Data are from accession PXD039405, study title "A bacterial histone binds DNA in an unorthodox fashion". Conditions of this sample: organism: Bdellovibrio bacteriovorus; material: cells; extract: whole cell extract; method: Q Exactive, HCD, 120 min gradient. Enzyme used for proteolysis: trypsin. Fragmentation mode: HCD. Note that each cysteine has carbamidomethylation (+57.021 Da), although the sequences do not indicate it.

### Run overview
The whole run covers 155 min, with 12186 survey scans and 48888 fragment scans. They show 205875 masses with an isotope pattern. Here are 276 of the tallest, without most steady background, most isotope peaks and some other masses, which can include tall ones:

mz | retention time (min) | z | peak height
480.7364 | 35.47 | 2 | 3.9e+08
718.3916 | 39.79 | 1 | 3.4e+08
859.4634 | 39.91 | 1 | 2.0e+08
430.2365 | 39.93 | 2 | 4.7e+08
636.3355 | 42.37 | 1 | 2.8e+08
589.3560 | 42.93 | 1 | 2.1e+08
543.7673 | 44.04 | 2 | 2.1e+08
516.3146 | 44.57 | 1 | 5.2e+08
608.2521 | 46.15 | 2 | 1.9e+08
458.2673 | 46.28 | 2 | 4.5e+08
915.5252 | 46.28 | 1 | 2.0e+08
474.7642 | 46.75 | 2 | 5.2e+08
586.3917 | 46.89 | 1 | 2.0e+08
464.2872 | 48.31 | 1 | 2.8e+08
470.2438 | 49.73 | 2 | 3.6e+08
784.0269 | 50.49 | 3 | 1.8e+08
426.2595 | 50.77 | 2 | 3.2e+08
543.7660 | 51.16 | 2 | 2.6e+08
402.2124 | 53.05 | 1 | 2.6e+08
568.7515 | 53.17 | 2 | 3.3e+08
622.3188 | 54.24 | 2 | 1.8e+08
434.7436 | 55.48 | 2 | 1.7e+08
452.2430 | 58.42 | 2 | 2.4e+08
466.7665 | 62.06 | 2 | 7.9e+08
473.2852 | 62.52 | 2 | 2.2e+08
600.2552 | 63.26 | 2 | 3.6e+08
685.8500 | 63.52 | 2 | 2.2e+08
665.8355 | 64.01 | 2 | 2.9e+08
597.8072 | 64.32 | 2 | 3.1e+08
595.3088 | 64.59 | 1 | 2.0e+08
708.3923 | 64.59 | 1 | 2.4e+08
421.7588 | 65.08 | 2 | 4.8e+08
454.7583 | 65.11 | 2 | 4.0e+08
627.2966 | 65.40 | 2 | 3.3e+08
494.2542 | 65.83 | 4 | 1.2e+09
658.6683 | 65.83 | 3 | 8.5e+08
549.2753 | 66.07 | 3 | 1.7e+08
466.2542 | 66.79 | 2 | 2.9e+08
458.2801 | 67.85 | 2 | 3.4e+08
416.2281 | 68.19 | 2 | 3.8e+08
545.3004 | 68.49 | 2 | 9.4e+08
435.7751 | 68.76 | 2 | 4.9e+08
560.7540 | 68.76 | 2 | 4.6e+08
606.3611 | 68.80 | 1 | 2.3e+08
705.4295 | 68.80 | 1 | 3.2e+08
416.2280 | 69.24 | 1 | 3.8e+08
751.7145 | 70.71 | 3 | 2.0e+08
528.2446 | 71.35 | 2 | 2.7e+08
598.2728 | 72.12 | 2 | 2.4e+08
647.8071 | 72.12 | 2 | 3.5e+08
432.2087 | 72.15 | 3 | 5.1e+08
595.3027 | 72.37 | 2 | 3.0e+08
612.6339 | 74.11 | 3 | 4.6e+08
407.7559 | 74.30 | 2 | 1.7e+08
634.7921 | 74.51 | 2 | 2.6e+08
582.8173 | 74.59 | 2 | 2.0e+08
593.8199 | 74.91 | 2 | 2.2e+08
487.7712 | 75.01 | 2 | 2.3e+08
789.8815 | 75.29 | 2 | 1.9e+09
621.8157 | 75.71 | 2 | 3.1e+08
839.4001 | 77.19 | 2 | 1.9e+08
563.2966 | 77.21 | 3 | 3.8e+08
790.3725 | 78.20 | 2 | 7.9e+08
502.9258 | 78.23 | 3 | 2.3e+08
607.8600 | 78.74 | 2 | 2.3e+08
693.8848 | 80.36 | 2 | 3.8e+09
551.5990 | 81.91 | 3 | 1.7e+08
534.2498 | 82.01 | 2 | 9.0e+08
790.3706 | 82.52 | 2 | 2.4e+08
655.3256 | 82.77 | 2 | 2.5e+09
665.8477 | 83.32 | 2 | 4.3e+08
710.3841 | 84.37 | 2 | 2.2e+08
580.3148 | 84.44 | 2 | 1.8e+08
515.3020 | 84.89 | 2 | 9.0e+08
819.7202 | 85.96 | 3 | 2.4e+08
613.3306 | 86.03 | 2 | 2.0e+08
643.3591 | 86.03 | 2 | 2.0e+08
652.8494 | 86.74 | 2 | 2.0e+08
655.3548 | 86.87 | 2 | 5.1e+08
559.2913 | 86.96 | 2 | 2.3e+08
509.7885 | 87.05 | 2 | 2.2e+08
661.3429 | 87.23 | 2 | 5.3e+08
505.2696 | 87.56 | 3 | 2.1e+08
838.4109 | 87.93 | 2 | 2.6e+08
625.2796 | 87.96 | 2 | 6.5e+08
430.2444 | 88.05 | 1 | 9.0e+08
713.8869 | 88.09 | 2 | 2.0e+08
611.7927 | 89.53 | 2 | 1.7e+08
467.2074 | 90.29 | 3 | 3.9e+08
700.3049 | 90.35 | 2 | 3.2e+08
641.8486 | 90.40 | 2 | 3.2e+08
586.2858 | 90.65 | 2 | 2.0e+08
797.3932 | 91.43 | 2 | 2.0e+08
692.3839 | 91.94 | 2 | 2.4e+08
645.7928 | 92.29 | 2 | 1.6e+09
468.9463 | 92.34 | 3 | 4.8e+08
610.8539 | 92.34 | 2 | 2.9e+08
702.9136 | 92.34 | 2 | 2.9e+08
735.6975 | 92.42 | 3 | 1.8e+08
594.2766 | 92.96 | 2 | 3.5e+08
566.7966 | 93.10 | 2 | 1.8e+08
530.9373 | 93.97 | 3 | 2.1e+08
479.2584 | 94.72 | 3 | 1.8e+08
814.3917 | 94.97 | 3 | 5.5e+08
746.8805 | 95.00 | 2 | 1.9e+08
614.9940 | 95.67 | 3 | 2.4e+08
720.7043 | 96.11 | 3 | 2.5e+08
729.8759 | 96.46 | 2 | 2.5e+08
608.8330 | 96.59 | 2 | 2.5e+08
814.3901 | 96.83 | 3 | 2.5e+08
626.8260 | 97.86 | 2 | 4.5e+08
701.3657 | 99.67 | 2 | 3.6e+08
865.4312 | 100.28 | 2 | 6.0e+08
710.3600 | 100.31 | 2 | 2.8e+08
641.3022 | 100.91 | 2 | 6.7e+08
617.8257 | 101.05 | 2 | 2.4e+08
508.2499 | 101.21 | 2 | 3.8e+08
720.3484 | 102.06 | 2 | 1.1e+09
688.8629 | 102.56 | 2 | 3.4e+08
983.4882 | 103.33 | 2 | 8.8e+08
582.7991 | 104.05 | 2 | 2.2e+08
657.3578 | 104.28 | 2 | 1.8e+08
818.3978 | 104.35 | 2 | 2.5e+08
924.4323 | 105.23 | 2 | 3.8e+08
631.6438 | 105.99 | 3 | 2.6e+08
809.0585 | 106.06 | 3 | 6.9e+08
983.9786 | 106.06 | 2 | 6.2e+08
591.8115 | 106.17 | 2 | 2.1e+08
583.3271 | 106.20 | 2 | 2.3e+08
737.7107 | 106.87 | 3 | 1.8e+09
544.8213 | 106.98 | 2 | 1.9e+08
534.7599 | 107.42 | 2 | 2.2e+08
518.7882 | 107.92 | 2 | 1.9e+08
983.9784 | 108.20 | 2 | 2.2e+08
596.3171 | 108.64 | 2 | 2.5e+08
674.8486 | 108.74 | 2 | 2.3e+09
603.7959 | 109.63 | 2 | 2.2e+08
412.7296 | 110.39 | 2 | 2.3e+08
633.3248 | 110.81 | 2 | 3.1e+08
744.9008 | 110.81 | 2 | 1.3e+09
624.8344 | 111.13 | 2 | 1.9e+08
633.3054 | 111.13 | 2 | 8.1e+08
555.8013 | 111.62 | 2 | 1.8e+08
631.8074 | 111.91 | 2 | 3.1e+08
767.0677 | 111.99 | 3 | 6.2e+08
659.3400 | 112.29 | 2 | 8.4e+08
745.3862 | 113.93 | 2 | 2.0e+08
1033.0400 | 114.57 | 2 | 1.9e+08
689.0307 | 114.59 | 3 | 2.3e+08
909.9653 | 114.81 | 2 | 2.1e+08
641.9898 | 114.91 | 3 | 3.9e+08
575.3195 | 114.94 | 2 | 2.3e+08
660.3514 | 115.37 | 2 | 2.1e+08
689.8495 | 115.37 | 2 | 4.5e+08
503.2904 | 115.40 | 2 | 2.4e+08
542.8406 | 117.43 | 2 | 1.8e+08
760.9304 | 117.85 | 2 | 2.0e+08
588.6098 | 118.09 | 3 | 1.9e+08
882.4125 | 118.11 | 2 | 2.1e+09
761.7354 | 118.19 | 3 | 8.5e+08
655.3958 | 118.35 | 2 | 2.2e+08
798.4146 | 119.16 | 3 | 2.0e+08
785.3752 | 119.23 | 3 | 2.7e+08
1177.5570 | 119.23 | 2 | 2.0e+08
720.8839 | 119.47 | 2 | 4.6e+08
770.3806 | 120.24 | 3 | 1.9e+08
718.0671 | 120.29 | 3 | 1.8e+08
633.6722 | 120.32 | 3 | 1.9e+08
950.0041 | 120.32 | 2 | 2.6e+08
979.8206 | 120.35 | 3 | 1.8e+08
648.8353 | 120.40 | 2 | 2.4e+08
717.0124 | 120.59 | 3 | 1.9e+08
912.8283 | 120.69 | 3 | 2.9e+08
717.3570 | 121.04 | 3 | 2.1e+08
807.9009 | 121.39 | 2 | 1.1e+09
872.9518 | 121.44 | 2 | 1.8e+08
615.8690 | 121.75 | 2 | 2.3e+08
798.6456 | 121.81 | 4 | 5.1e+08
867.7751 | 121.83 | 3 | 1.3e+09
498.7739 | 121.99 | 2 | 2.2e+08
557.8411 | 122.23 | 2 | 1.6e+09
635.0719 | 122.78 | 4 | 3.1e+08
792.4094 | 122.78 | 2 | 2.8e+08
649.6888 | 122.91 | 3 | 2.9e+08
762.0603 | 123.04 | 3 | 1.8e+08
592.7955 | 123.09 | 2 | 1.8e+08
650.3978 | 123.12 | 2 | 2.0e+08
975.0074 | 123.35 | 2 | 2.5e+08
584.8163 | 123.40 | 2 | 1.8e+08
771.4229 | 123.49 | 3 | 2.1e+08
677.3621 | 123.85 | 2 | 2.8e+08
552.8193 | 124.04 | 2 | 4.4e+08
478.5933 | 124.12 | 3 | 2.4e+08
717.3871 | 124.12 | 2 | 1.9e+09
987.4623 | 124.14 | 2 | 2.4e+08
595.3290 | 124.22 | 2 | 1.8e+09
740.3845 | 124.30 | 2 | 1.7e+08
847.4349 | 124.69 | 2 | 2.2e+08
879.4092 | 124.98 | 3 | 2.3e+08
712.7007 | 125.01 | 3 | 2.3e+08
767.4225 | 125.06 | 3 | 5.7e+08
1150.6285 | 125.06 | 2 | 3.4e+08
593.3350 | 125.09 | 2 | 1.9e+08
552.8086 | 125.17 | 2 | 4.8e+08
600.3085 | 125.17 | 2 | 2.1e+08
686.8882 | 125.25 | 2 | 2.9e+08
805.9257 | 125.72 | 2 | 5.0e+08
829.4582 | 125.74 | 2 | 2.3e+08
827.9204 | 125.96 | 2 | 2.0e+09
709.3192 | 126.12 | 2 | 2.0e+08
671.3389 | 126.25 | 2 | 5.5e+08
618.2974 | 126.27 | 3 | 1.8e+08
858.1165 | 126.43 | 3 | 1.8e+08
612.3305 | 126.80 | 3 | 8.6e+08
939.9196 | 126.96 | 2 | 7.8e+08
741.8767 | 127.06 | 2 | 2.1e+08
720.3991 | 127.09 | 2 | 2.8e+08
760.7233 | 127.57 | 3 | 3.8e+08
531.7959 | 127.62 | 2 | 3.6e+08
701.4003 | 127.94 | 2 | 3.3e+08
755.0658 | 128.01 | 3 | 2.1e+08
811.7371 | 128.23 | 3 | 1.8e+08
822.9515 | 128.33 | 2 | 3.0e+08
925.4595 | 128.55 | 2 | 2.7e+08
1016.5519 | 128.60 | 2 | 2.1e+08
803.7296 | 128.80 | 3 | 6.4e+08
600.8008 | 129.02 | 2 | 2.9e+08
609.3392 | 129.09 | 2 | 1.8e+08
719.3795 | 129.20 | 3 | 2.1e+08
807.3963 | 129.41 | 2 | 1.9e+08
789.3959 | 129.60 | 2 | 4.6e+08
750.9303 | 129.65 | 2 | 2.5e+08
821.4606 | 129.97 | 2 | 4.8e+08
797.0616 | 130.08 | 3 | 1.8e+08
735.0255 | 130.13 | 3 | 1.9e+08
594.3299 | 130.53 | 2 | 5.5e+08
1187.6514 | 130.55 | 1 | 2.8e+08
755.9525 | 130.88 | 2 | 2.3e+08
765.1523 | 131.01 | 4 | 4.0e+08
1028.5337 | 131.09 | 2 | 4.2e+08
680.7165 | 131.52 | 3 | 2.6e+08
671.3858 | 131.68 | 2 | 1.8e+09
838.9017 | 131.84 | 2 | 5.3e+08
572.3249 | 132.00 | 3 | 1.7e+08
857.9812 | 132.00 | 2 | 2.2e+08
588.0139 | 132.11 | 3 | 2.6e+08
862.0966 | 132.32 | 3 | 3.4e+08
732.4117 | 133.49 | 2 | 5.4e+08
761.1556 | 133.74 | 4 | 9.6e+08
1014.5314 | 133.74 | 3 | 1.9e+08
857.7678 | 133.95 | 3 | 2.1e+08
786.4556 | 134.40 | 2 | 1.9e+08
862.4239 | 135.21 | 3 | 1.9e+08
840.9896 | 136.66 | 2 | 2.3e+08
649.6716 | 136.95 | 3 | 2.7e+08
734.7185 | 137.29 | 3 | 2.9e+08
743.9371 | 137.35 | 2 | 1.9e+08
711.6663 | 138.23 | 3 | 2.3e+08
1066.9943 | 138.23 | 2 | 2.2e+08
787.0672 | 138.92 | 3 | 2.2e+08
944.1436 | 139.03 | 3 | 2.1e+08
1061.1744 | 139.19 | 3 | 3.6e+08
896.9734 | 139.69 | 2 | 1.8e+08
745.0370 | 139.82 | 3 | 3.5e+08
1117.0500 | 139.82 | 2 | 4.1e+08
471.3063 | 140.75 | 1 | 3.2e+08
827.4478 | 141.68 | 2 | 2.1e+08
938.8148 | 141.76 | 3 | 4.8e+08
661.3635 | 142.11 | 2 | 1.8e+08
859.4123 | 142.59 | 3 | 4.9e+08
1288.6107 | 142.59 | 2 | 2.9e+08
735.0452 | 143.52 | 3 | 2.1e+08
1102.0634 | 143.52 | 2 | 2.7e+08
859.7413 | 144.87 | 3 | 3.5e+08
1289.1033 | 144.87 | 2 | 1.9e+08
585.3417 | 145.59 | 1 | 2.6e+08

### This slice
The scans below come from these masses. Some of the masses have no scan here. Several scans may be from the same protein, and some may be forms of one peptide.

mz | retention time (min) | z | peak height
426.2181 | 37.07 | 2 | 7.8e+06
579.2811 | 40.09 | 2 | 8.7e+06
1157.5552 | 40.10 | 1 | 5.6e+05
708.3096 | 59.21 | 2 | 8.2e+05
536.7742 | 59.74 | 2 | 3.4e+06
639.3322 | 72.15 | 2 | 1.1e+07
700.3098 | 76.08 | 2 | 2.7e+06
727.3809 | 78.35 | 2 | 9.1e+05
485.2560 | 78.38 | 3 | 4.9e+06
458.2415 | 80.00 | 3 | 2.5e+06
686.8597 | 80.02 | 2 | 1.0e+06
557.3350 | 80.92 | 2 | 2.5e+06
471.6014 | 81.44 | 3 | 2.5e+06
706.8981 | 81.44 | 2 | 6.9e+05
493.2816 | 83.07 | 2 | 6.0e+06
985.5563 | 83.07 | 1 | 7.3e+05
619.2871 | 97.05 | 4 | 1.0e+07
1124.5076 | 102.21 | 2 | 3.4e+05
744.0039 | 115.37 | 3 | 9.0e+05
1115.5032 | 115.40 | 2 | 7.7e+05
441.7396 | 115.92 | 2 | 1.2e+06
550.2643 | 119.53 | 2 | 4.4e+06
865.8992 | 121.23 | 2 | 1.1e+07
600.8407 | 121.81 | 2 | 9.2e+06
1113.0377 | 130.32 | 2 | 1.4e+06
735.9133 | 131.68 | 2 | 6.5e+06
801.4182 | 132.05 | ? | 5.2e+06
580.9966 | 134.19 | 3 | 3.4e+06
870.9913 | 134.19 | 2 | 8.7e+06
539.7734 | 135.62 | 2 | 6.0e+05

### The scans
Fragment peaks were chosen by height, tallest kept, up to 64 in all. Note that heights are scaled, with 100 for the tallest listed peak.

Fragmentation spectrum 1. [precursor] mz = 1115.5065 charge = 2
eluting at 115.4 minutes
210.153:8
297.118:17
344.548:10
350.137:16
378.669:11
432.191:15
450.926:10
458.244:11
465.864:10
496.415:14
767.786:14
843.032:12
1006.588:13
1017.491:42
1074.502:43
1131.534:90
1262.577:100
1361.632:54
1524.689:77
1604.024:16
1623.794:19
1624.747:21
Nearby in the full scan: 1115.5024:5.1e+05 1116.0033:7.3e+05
Peptide call: EQGYEVYVMGGPGEETLSER - 90%
Fragment matches: 297.118 is b3-H2O | 350.137 is internal GYE | 1017.491 is y9 | 1074.502 is y10 | 1131.534 is y11 | 1262.577 is y12 | 1361.632 is y13 | 1524.689 is y14 | 1623.794 is y15

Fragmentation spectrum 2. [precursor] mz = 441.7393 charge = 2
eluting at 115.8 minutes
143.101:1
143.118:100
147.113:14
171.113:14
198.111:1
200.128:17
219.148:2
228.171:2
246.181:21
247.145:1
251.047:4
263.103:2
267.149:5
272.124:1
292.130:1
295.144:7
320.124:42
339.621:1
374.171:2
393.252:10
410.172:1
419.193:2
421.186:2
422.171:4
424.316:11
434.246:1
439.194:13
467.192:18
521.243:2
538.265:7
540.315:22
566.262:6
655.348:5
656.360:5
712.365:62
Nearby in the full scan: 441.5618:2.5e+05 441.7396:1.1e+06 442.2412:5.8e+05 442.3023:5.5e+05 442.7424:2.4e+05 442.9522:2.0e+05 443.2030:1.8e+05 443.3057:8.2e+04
Peptide call: GLGDFFVK - 99%
Fragment matches: 143.118 is a2 | 147.113 is y1 | 171.113 is b2 | 219.148 is internal FV-CO | 228.171 is y2-H2O | 246.181 is y2 | 247.145 is internal FV | 263.103 is internal DF | 267.149 is internal FF-CO | 295.144 is internal FF | 320.124 is internal GDF | 393.252 is y3 | 410.172 is internal DFF | 467.192 is internal GDFF | 540.315 is y4 | 655.348 is y5 | 712.365 is y6

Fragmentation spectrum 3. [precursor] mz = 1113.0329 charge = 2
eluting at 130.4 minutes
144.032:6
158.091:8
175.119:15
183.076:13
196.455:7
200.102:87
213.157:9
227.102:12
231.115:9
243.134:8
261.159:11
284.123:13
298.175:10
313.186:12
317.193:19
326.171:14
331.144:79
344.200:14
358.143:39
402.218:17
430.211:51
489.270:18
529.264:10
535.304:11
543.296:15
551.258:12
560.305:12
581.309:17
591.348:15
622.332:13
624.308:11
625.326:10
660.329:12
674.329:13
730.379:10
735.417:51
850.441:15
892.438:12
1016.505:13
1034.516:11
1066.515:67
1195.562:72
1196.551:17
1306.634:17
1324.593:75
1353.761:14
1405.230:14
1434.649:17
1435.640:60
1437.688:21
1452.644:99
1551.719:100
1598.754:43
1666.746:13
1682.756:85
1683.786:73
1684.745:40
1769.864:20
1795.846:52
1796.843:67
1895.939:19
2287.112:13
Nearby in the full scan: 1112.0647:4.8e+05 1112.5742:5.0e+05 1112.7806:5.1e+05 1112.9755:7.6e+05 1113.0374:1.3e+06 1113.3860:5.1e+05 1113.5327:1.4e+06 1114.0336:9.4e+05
Peptide call: AQMVLMVQEESEDLSAFAAR - 99%
Fragment matches: 158.091 is y1-NH3 | 175.119 is y1 | 183.076 is b2-NH3 | 200.102 is b2 | 213.157 is internal VL | 231.115 is internal MV | 317.193 is y3 | 331.144 is b3 | 344.200 is internal MVL | 402.218 is a4 | 430.211 is b4 | 535.304 is y5 | 543.296 is b5 | 622.332 is y6 | 674.329 is b6 | 735.417 is y7 | 850.441 is y8 | 1066.515 is y10 | 1195.562 is y11 | 1324.593 is y12 | 1434.649 is y13-H2O | 1435.640 is y13-NH3 | 1452.644 is y13 | 1551.719 is y14 | 1682.756 is y15 | 1795.846 is y16 | 1796.843 is y16 iso1

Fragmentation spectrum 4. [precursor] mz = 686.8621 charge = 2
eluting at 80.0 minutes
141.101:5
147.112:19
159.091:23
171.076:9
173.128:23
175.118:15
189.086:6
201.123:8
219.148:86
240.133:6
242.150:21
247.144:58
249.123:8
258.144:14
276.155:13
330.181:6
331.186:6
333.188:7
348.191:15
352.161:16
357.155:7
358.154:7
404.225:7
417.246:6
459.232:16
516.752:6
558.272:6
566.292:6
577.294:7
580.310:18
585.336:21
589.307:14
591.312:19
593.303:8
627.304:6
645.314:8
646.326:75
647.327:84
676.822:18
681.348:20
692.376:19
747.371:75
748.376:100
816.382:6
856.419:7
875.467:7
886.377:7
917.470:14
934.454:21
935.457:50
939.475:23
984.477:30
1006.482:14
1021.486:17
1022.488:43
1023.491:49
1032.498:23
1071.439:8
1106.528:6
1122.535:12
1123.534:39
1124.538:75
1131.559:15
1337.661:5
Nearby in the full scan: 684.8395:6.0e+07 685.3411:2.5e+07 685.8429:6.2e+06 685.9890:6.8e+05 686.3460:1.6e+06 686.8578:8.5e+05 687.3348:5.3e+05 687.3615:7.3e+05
Peptide call: AGIVDHVYEIEK - 99%
Fragment matches: 147.112 is y1 | 242.150 is b3 | 258.144 is y2-H2O | 276.155 is y2 | 516.752 is y8^2 | 566.292 is y9^2 | 593.303 is b6 | 681.348 is y5 | 692.376 is b7 | 917.470 is y7 | 984.477 is b9 | 1032.498 is y8 | 1131.559 is y9

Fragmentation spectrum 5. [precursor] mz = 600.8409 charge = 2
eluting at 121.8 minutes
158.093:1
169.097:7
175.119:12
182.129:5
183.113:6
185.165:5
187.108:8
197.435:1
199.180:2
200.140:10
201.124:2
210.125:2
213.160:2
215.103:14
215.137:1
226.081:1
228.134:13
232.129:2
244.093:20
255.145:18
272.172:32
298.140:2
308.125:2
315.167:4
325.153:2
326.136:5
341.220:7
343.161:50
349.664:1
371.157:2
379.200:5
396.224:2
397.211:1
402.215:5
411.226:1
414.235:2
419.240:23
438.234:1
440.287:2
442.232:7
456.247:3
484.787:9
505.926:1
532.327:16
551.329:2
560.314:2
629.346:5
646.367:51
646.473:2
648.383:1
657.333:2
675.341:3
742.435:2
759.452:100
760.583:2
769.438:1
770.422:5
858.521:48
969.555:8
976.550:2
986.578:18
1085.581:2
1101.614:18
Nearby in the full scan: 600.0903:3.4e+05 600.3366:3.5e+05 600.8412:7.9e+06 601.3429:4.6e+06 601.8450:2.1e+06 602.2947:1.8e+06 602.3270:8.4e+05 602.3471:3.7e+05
Peptide call: VDQVLNLFPR - 99%
Fragment matches: 158.093 is y1-NH3 | 175.119 is y1 | 185.165 is internal VL-CO | 187.108 is a2 | 200.140 is internal QV-CO | 213.160 is internal VL | 215.103 is b2 | 228.134 is internal QV | 244.093 is internal DQ | 255.145 is y2-NH3 | 272.172 is y2 | 315.167 is a3 | 325.153 is b3-H2O | 326.136 is b3-NH3 | 341.220 is internal QVL | 343.161 is b3 | 402.215 is y3-NH3 | 414.235 is a4 | 419.240 is y3 | 440.287 is internal VLNL | 442.232 is b4 | 456.247 is internal DQVL | 532.327 is y4 | 629.346 is y5-NH3 | 646.367 is y5 | 759.452 is y6 | 858.521 is y7 | 969.555 is y8-NH3 | 986.578 is y8 | 1101.614 is y9

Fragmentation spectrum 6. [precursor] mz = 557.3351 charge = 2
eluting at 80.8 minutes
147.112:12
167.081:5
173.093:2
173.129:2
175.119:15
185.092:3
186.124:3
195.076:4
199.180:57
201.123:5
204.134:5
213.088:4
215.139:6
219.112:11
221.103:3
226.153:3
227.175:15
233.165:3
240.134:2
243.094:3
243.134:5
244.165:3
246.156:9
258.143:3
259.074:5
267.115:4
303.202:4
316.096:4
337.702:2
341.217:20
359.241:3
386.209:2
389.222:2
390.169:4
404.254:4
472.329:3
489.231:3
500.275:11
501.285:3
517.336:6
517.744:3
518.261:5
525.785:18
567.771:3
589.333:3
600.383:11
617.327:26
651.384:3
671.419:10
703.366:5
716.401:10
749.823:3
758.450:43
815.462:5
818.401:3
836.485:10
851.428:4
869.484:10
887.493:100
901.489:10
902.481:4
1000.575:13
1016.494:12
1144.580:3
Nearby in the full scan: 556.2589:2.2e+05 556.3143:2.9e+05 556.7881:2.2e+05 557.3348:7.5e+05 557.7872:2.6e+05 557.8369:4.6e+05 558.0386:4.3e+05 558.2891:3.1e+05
Peptide call: IIESAQLIAR - 99%
Fragment matches: 175.119 is y1 | 199.180 is a2 | 215.139 is internal IE-CO | 227.175 is b2 | 243.134 is internal IE | 246.156 is y2 | 359.241 is y3 | 472.329 is y4 | 600.383 is y5 | 671.419 is y6 | 758.450 is y7 | 869.484 is y8-H2O | 887.493 is y8 | 1000.575 is y9

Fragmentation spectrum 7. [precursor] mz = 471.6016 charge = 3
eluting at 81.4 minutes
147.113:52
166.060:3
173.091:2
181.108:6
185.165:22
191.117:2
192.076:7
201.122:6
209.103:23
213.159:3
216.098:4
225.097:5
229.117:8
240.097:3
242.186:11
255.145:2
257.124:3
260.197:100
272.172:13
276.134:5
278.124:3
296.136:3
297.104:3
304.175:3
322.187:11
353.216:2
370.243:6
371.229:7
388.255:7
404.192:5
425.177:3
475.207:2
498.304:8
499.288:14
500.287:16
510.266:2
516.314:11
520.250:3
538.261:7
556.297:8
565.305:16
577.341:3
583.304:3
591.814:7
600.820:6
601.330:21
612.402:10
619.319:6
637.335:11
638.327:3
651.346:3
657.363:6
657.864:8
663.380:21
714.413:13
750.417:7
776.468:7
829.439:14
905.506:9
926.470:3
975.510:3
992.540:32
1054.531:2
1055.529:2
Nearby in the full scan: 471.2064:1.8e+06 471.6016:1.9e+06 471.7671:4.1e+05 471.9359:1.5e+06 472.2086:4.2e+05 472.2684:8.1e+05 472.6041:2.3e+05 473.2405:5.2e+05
Peptide call: VLAHSELFQQLK - 99%
Fragment matches: 147.113 is y1 | 181.108 is internal AH-CO | 185.165 is a2 | 209.103 is internal AH | 213.159 is b2 | 225.097 is internal HS | 242.186 is y2-H2O | 257.124 is internal QQ | 260.197 is y2 | 276.134 is internal FQ | 278.124 is internal AHS-H2O | 296.136 is internal AHS | 322.187 is internal LAH | 370.243 is y3-H2O | 371.229 is y3-NH3 | 388.255 is y3 | 404.192 is internal FQQ | 425.177 is internal AHSE | 498.304 is y4-H2O | 499.288 is y4-NH3 | 516.314 is y4 | 556.297 is y9-H2O^2 | 565.305 is y9^2 | 591.814 is y10-H2O^2 | 600.820 is y10^2 | 619.319 is b6-H2O | 637.335 is b6 | 657.363 is y11^2 | 657.864 is y11^2 iso1 | 663.380 is y5 | 750.417 is b7 | 776.468 is y6 | 905.506 is y7 | 975.510 is y8-NH3 | 992.540 is y8

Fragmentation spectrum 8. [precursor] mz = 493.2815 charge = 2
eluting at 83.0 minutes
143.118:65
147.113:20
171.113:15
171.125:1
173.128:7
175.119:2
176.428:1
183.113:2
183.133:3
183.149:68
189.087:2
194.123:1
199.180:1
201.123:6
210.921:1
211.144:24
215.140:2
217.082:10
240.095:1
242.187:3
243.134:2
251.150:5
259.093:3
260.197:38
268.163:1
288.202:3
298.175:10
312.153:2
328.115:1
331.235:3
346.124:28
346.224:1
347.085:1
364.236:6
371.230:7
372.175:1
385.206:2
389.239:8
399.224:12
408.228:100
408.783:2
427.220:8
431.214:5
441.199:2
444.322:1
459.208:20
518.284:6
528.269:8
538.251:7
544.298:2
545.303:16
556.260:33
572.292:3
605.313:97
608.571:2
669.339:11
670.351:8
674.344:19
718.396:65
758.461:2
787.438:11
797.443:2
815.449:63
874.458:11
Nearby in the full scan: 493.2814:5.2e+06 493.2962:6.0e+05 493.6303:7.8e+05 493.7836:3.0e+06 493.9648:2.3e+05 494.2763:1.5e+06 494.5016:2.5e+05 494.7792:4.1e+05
Peptide call: GLPLSEEIK - 99%
Fragment matches: 143.118 is a2 | 147.113 is y1 | 171.113 is b2 | 173.128 is internal LS-CO | 183.113 is internal LS-H2O | 183.149 is internal LP-CO | 189.087 is internal SE-CO | 201.123 is internal LS | 211.144 is internal LP | 215.140 is internal EI-CO | 217.082 is internal SE | 242.187 is y2-H2O | 243.134 is internal EI | 259.093 is internal EE | 260.197 is y2 | 268.163 is b3 | 298.175 is internal PLS | 328.115 is internal SEE-H2O | 346.124 is internal SEE | 371.230 is y3-H2O | 372.175 is internal EEI | 389.239 is y3 | 399.224 is y7-H2O^2 | 408.228 is y7^2 | 427.220 is internal PLSE | 459.208 is internal LSEE | 518.284 is y4 | 556.260 is internal PLSEE | 605.313 is y5 | 718.396 is y6 | 797.443 is y7-H2O | 815.449 is y7

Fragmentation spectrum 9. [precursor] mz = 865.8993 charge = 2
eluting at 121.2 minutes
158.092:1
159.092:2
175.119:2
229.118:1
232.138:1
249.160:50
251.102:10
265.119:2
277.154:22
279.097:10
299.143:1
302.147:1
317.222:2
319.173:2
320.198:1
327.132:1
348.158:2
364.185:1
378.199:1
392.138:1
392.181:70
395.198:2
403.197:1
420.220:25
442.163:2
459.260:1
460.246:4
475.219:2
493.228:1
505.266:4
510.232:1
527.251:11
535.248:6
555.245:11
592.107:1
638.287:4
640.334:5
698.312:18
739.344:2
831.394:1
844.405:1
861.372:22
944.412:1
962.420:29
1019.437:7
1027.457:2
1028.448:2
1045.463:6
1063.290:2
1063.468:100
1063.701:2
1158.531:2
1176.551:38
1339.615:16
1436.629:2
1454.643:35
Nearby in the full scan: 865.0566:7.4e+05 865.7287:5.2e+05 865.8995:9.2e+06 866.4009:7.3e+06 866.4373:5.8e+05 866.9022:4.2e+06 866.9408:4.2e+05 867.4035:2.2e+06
Peptide call: YLDYITTYYDTSGR - 99%
Fragment matches: 158.092 is y1-NH3 | 175.119 is y1 | 229.118 is internal LD | 232.138 is y2 | 249.160 is a2 | 251.102 is internal DY-CO | 265.119 is internal TY | 277.154 is b2 | 279.097 is internal DY | 302.147 is y3-NH3 | 319.173 is y3 | 327.132 is internal YY | 364.185 is a3 | 378.199 is internal YIT | 392.181 is b3 | 403.197 is y4-NH3 | 420.220 is y4 | 442.163 is internal YYD | 493.228 is internal DYIT | 505.266 is internal LDYI | 527.251 is a4 | 535.248 is y5 | 555.245 is b4 | 698.312 is y6 | 861.372 is y7 | 944.412 is y8-H2O | 962.420 is y8 | 1045.463 is y9-H2O | 1063.468 is y9 | 1176.551 is y10 | 1339.615 is y11 | 1436.629 is y12-H2O | 1454.643 is y12

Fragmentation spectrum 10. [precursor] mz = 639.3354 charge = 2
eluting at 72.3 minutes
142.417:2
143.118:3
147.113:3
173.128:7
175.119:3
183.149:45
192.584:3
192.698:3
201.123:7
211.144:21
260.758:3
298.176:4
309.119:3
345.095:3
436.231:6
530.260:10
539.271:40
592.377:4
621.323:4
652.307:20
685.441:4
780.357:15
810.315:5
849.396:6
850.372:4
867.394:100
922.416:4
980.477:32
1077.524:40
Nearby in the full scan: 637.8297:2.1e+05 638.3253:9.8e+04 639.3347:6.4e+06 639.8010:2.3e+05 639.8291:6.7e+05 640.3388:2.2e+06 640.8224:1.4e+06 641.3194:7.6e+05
Peptide call: VTPLSQSEFNR - 90%
Fragment matches: 173.128 is a2 | 175.119 is y1 | 183.149 is internal PL-CO | 201.123 is b2 | 211.144 is internal PL | 298.176 is b3 | 436.231 is y3 | 530.260 is y9-H2O^2 | 539.271 is y9^2 | 652.307 is y5 | 780.357 is y6 | 849.396 is y7-H2O | 850.372 is y7-NH3 | 867.394 is y7 | 980.477 is y8 | 1077.524 is y9

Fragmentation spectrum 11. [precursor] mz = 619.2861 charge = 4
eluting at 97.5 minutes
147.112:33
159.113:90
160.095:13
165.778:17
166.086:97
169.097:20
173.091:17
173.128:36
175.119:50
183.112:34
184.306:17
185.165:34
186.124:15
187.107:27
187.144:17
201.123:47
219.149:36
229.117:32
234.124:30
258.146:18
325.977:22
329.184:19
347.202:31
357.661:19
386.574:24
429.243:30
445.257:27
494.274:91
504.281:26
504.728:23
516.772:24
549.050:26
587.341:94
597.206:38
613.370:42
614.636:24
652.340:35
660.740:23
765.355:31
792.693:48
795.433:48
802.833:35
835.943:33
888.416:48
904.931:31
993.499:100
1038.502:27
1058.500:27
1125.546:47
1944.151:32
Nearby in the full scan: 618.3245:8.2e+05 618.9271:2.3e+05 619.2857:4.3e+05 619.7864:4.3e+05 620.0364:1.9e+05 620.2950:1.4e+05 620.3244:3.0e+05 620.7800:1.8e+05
Peptide call: none found

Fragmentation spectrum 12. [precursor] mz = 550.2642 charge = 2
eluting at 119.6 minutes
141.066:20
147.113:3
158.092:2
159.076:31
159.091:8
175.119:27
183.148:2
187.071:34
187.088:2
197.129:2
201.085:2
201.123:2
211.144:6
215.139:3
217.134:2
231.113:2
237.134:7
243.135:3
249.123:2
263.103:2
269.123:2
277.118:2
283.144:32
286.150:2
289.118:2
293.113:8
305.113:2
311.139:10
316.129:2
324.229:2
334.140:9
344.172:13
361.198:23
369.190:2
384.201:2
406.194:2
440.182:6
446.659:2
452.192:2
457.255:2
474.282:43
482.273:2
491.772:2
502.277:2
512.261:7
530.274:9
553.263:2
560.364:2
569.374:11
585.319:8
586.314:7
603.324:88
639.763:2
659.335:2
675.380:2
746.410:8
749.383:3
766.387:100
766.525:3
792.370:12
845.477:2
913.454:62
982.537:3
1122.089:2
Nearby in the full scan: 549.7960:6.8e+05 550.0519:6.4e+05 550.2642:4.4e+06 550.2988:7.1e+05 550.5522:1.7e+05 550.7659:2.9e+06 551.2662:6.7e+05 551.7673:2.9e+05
Peptide call: GEFYELWR - 99%
Fragment matches: 158.092 is y1-NH3 | 159.076 is a2 | 159.091 is W immonium | 175.119 is y1 | 187.071 is b2 | 215.139 is internal EL-CO | 243.135 is internal EL | 249.123 is internal EF-CO | 277.118 is internal EF | 283.144 is internal FY-CO | 293.113 is internal YE | 311.139 is internal FY | 316.129 is b3-H2O | 334.140 is b3 | 344.172 is y2-NH3 | 361.198 is y2 | 406.194 is internal YEL | 440.182 is internal EFY | 457.255 is y3-NH3 | 474.282 is y3 | 553.263 is internal FYEL | 585.319 is y4-H2O | 603.324 is y4 | 766.387 is y5 | 913.454 is y6

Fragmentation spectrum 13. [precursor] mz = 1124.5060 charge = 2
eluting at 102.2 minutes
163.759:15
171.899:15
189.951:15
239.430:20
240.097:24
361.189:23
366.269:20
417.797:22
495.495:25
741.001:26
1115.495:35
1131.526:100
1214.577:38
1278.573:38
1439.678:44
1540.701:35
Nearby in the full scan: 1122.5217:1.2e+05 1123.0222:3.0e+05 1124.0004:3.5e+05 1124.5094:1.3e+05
Peptide call: EQGYEVYVM[+15.9949]GGPGEETLSER at M+2 - 60%
Fragment matches: 240.097 is b2-H2O | 1131.526 is y11 | 1278.573 is y12 | 1540.701 is y14

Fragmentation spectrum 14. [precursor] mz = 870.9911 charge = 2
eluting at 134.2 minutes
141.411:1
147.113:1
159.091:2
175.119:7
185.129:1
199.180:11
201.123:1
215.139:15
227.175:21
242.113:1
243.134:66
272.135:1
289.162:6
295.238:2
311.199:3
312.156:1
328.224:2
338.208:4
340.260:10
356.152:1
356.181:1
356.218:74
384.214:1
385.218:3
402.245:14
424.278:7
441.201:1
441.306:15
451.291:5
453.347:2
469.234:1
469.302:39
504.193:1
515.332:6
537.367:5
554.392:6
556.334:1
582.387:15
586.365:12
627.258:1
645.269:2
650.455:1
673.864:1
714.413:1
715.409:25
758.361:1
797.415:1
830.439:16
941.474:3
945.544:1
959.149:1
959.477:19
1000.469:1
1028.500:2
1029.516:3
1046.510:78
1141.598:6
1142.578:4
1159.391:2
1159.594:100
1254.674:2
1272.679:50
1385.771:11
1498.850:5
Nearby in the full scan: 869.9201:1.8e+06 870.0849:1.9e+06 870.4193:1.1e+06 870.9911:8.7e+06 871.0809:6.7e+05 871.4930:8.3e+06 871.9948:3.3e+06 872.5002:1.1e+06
Peptide call: LELLILSEDEAILNR - 99%
Fragment matches: 175.119 is y1 | 185.129 is internal AI | 199.180 is internal LL-CO | 201.123 is internal LS | 215.139 is a2 | 227.175 is internal LL | 243.134 is b2 | 272.135 is y2-NH3 | 289.162 is y2 | 328.224 is a3 | 338.208 is b3-H2O | 340.260 is internal LLI | 356.218 is b3 | 385.218 is y3-NH3 | 402.245 is y3 | 441.306 is a4 | 451.291 is b4-H2O | 469.302 is b4 | 515.332 is y4 | 554.392 is a5 | 582.387 is b5 | 586.365 is y5 | 715.409 is y6 | 830.439 is y7 | 941.474 is y8-H2O | 959.477 is y8 | 1028.500 is y9-H2O | 1046.510 is y9 | 1142.578 is y10-NH3 | 1159.594 is y10 | 1254.674 is y11-H2O | 1272.679 is y11 | 1385.771 is y12 | 1498.850 is y13

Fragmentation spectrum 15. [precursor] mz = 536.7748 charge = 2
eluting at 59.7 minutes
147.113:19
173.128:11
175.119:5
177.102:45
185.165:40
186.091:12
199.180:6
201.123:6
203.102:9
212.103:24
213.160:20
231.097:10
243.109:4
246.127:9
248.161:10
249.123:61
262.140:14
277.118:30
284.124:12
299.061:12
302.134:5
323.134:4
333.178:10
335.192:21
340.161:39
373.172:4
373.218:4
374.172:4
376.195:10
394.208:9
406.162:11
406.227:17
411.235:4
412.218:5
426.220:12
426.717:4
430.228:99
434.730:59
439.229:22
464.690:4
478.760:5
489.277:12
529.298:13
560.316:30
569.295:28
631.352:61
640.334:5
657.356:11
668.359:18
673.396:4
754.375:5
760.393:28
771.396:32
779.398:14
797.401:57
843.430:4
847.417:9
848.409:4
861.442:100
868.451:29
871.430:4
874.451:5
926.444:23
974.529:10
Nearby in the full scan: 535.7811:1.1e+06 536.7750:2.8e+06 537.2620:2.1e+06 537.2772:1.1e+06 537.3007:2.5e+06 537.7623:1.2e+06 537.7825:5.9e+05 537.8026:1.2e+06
Peptide call: GFPNQVPADK - 99%
Fragment matches: 147.113 is y1 | 177.102 is a2 | 262.140 is y2 | 284.124 is internal PAD | 333.178 is y3 | 340.161 is internal PNQ | 412.218 is y4-H2O | 426.220 is y8-NH3^2 | 430.228 is y4 | 434.730 is y8^2 | 439.229 is internal PNQV | 529.298 is y5 | 640.334 is y6-NH3 | 657.356 is y6 | 754.375 is y7-NH3 | 771.396 is y7 | 868.451 is y8 | 926.444 is b9
Likely interfering peptide: VLTEAAINSR (2+, m/z 537.30): 175.119 is y1 | 213.160 is b2 | 376.195 is y3 | 489.277 is y4 | 560.316 is y5 | 631.352 is y6 | 760.393 is y7 | 861.442 is y8 | 974.529 is y9

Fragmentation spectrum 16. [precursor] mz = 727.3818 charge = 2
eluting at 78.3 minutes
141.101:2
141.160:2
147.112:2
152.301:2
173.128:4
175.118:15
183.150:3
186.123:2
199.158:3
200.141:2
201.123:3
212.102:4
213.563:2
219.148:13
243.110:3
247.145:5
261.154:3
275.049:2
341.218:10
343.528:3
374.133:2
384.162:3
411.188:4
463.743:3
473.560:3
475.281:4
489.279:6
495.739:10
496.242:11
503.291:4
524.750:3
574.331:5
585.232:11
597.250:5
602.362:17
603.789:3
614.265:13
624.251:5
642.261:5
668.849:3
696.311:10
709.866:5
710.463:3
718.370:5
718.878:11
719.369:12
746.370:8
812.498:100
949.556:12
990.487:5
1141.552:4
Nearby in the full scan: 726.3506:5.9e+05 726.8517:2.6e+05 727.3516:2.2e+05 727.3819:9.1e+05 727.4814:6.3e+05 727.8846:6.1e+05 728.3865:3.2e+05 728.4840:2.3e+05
Peptide call: EFNNHPILSLNR - 90%
Fragment matches: 173.128 is internal LS-CO | 175.118 is y1 | 201.123 is internal LS | 374.133 is b3-NH3 | 475.281 is y8^2 | 489.279 is y4 | 602.362 is y5 | 614.265 is a5 | 624.251 is b5-H2O | 642.261 is b5 | 718.370 is precursor-H2O^2 | 812.498 is y7 | 949.556 is y8

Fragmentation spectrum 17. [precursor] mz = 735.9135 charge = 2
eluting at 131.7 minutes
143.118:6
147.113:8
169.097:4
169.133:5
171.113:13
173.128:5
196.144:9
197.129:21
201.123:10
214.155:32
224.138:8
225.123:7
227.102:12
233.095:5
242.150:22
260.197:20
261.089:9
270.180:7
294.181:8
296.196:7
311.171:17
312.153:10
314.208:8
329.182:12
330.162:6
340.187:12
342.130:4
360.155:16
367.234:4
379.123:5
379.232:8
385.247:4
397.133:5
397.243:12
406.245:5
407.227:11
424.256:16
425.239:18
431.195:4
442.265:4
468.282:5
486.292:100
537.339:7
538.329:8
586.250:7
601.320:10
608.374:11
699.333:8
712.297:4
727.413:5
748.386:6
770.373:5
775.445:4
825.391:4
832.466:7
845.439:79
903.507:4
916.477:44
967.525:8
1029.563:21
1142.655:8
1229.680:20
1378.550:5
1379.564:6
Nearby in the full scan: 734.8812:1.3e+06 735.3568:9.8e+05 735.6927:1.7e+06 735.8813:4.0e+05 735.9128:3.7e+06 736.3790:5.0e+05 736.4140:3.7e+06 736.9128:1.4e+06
Peptide call: QLSLLAPFDPELK - 99%
Fragment matches: 147.113 is y1 | 169.097 is internal AP | 173.128 is internal LS-CO | 201.123 is internal LS | 214.155 is a2 | 224.138 is b2-H2O | 225.123 is b2-NH3 | 227.102 is internal PE | 242.150 is b2 | 260.197 is y2 | 296.196 is internal LSL-H2O | 311.171 is b3-H2O | 312.153 is b3-NH3 | 314.208 is internal LSL | 329.182 is b3 | 340.187 is internal PEL | 342.130 is internal DPE | 360.155 is internal PFD | 385.247 is internal SLLA | 424.256 is b4-H2O | 425.239 is b4-NH3 | 431.195 is internal APFD | 442.265 is b4 | 468.282 is y4-H2O | 486.292 is y4 | 537.339 is b5-H2O | 538.329 is b5-NH3 | 586.250 is internal PFDPE | 601.320 is y5 | 608.374 is b6-H2O | 699.333 is internal PFDPEL | 748.386 is y6 | 845.439 is y7 | 916.477 is y8 | 967.525 is b9-H2O | 1029.563 is y9 | 1142.655 is y10 | 1229.680 is y11

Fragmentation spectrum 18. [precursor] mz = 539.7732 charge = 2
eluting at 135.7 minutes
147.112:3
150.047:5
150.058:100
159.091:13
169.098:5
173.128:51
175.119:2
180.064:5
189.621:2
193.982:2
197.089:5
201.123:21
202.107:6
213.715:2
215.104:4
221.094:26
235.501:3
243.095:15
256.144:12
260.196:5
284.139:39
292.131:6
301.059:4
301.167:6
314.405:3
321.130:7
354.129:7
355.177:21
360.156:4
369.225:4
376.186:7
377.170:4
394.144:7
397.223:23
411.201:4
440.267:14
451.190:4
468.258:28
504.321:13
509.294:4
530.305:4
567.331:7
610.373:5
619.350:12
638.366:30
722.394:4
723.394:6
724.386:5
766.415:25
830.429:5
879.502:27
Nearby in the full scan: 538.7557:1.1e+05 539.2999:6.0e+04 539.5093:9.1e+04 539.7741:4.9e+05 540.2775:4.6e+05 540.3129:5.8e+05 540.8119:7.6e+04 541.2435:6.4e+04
Peptide call: APWIAVYGAM - 99%
Fragment matches: 150.058 is y1 | 159.091 is W immonium | 169.098 is b2 | 221.094 is y2 | 292.131 is internal YGA | 355.177 is b3 | 397.223 is internal PWI | 440.267 is a4 | 468.258 is b4 | 567.331 is internal PWIAV | 610.373 is a6 | 638.366 is b6

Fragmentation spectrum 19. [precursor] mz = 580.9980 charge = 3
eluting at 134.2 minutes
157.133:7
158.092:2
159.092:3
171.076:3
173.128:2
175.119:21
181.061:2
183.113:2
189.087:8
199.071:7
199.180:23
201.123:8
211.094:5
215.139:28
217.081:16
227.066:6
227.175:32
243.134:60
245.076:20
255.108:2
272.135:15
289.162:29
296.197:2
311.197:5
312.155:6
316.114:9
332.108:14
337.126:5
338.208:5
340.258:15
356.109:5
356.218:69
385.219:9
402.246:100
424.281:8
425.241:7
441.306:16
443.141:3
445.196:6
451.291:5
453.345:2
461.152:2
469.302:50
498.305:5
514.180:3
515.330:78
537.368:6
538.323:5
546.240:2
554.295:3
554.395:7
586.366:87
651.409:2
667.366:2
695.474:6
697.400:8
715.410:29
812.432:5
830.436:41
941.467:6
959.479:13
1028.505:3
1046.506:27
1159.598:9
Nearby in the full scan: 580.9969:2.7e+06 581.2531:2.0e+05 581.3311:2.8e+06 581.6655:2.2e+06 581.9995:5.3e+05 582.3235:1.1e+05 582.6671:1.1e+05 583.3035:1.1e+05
Same neutral mass as scan 14, in a different charge state and at about the same time. The peaks in common include scan 14's y3, y4, y5, y6, y7, y8, y9 and y10.
Peptide call: LELLILSEDEAILNR - 99%
Fragment matches: 158.092 is y1-NH3 | 173.128 is internal LS-CO | 175.119 is y1 | 183.113 is internal LS-H2O | 189.087 is internal SE-CO | 199.071 is internal SE-H2O | 199.180 is internal LL-CO | 201.123 is internal LS | 215.139 is a2 | 217.081 is internal SE | 227.066 is internal ED-H2O | 227.175 is internal LL | 243.134 is b2 | 245.076 is internal ED | 272.135 is y2-NH3 | 289.162 is y2 | 316.114 is internal DEA | 332.108 is internal SED | 338.208 is b3-H2O | 340.258 is internal LLI | 356.218 is b3 | 385.219 is y3-NH3 | 402.246 is y3 | 441.306 is a4 | 445.196 is internal LSED | 451.291 is b4-H2O | 453.345 is internal LLIL | 461.152 is internal SEDE | 469.302 is b4 | 498.305 is y4-NH3 | 515.330 is y4 | 586.366 is y5 | 695.474 is b6 | 697.400 is y6-H2O | 715.410 is y6 | 812.432 is y7-H2O | 830.436 is y7 | 941.467 is y8-H2O | 959.479 is y8 | 1028.505 is y9-H2O | 1046.506 is y9 | 1159.598 is y10

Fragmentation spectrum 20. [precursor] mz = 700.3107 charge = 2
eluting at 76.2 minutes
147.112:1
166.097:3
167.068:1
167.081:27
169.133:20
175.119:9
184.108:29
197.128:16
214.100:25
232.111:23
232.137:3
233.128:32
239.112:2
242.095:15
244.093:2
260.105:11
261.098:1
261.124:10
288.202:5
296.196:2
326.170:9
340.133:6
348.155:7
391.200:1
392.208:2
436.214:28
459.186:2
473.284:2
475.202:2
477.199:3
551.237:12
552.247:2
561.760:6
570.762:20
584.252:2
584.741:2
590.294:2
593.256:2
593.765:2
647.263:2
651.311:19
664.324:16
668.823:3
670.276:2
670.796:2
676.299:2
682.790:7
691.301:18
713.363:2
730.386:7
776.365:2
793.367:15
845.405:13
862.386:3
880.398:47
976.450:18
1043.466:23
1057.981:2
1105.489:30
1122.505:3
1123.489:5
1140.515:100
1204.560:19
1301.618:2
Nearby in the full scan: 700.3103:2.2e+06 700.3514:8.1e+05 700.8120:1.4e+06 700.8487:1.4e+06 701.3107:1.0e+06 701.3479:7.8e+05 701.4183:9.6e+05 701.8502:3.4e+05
Peptide call: QMPYSELDSSSR - 99%
Fragment matches: 175.119 is y1 | 232.111 is a2 | 233.128 is internal PY-CO | 242.095 is b2-H2O | 260.105 is b2 | 261.124 is internal PY | 340.133 is b3-NH3 | 348.155 is internal PYS | 436.214 is y4 | 477.199 is internal PYSE | 551.237 is y5 | 561.760 is y10-H2O^2 | 570.762 is y10^2 | 664.324 is y6 | 691.301 is precursor-H2O^2 | 793.367 is y7 | 862.386 is y8-H2O | 880.398 is y8 | 1043.466 is y9 | 1122.505 is y10-H2O | 1123.489 is y10-NH3 | 1140.515 is y10
Likely interfering peptide: VPVEMDQEQIGR (2+, m/z 700.85): 197.128 is b2 | 296.196 is b3 | 473.284 is y4 | 730.386 is y6 | 845.405 is y7 | 976.450 is y8 | 1105.489 is y9 | 1204.560 is y10 | 1301.618 is y11

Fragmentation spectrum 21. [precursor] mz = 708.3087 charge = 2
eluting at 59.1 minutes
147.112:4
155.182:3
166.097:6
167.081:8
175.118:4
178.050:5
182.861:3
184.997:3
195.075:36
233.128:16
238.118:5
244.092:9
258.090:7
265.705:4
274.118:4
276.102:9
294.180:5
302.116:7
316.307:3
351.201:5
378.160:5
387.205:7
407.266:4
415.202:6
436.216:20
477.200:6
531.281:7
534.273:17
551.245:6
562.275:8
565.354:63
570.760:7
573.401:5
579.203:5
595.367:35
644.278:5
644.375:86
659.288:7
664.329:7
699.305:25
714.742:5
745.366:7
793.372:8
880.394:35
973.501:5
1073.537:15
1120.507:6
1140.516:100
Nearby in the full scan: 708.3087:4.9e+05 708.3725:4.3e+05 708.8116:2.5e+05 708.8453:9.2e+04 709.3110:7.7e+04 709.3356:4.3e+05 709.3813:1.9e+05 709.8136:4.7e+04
Compared with scan 20, this peptide measures about 16.00 Da heavier. The peaks in common include that scan's y1, y4, y5, y6, y7, y8, y10 and y10^2. Moved by the same mass: scan 20's b2 to 276.102.
Peptide call: QM[+15.9949]PYSELDSSSR - 99%
Fragment matches: 175.118 is y1 | 258.090 is b2-H2O | 276.102 is b2 | 436.216 is y4 | 477.200 is internal PYSE | 551.245 is y5 | 570.760 is y10^2 | 644.278 is y11^2 | 664.329 is y6 | 699.305 is precursor-H2O^2 | 793.372 is y7 | 880.394 is y8 | 1140.516 is y10

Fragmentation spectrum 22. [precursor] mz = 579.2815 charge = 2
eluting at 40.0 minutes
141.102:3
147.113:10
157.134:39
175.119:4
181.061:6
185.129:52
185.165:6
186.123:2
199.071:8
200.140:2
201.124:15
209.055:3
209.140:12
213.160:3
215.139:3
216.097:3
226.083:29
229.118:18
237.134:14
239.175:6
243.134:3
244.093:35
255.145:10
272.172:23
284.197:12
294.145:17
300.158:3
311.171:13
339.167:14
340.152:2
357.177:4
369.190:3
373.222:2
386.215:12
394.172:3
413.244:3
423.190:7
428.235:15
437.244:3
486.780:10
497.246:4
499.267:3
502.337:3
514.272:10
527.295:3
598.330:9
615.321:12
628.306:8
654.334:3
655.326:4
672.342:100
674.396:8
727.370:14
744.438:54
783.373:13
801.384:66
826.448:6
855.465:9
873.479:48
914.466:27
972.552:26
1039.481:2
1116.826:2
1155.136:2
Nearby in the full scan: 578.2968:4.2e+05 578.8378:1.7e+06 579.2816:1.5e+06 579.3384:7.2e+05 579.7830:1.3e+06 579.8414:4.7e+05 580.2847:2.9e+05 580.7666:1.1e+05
Peptide call: ENLEGTQNPR - 99%
Fragment matches: 175.119 is y1 | 215.139 is internal LE-CO | 216.097 is a2 | 226.083 is b2-H2O | 243.134 is internal LE | 244.093 is b2 | 255.145 is y2-NH3 | 272.172 is y2 | 300.158 is internal LEG | 339.167 is b3-H2O | 340.152 is b3-NH3 | 357.177 is b3 | 369.190 is y3-NH3 | 386.215 is y3 | 497.246 is y4-NH3 | 514.272 is y4 | 615.321 is y5 | 654.334 is y6-H2O | 672.342 is y6 | 783.373 is y7-H2O | 801.384 is y7 | 914.466 is y8

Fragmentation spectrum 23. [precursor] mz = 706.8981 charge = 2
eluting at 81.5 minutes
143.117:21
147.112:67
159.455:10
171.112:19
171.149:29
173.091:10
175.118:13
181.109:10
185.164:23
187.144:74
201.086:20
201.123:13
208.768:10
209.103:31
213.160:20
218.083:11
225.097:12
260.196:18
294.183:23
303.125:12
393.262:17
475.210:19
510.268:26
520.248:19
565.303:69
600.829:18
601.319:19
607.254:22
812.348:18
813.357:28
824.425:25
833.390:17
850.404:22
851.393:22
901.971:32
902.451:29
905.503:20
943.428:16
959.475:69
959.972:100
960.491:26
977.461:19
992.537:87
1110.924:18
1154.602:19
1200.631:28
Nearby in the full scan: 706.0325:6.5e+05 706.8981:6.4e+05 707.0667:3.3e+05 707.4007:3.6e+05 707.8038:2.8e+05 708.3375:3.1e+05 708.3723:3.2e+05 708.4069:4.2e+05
The same neutral mass as scan 7, at another charge and at about the same time. The peaks in common include scan 7's b2, y1, y2, y7, y8 and y9^2.
Peptide call: VLAHSELFQQLK - 99%
Fragment matches: 147.112 is y1 | 185.164 is a2 | 213.160 is b2 | 260.196 is y2 | 565.303 is y9^2 | 905.503 is y7 | 992.537 is y8 | 1200.631 is y10

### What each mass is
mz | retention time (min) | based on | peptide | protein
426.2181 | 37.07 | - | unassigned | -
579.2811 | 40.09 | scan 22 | ENLEGTQNPR | HD-GYP domain-containing protein (Q6MM79)
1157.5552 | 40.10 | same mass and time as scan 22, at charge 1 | ENLEGTQNPR | HD-GYP domain-containing protein (Q6MM79)
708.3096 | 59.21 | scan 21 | QM[+15.9949]PYSELDSSSR | HD-GYP domain-containing protein (Q6MM79)
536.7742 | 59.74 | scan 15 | GFPNQVPADK | HD-GYP domain-containing protein (Q6MM79)
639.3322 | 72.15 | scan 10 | VTPLSQSEFNR | HD-GYP domain-containing protein (Q6MM79)
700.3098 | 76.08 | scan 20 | QMPYSELDSSSR | HD-GYP domain-containing protein (Q6MM79)
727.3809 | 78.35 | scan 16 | EFNNHPILSLNR | HD-GYP domain-containing protein (Q6MM79)
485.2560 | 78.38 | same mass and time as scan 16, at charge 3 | EFNNHPILSLNR | HD-GYP domain-containing protein (Q6MM79)
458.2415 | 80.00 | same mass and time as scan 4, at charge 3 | AGIVDHVYEIEK | rfaF
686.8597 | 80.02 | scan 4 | AGIVDHVYEIEK | rfaF
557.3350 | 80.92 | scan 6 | IIESAQLIAR | rfaF
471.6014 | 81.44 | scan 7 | VLAHSELFQQLK | rfaF
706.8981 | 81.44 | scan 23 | VLAHSELFQQLK | rfaF
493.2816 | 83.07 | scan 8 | GLPLSEEIK | HD-GYP domain-containing protein (Q6MM79)
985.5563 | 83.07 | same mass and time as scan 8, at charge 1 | GLPLSEEIK | HD-GYP domain-containing protein (Q6MM79)
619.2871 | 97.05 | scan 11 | unassigned | -
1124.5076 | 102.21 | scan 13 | EQGYEVYVM[+15.9949]GGPGEETLSER at M+2 (uncertain) | rfaF, if the peptide is right
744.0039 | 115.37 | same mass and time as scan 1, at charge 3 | EQGYEVYVMGGPGEETLSER | rfaF
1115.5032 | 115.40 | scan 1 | EQGYEVYVMGGPGEETLSER | rfaF
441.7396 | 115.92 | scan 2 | GLGDFFVK | rfaF
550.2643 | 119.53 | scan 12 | GEFYELWR | HD-GYP domain-containing protein (Q6MM79)
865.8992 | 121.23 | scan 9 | YLDYITTYYDTSGR | HD-GYP domain-containing protein (Q6MM79)
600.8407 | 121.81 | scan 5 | VDQVLNLFPR | HD-GYP domain-containing protein (Q6MM79)
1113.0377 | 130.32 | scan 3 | AQMVLMVQEESEDLSAFAAR | HD-GYP domain-containing protein (Q6MM79)
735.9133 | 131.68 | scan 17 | QLSLLAPFDPELK | rfaF
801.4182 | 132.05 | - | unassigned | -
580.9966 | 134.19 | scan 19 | LELLILSEDEAILNR | HD-GYP domain-containing protein (Q6MM79)
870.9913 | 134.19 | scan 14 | LELLILSEDEAILNR | HD-GYP domain-containing protein (Q6MM79)
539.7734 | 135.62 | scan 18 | APWIAVYGAM | HD-GYP domain-containing protein (Q6MM79)

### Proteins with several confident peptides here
- Scans 1, 2, 4, 6, 7, 17 and 23: 6 peptides of ADP-heptose:LPS heptosyltransferase II (rfaF, Q6MMW9). These scans cover residues 41-60, 130-142, 178-189, 230-249 and 266-275 of its 363 residues. Scan 13 may belong here too.
- Scans 3, 5, 8, 9, 10, 12, 14, 15, 16, 18, 19, 20, 21 and 22: 12 peptides of HD-GYP domain-containing protein (Bd1762, Q6MM79). These scans cover residues 14-28, 42-53, 59-88, 102-122, 200-213, 283-300, 350-361, 366-374 and 388-397 of its 457 residues.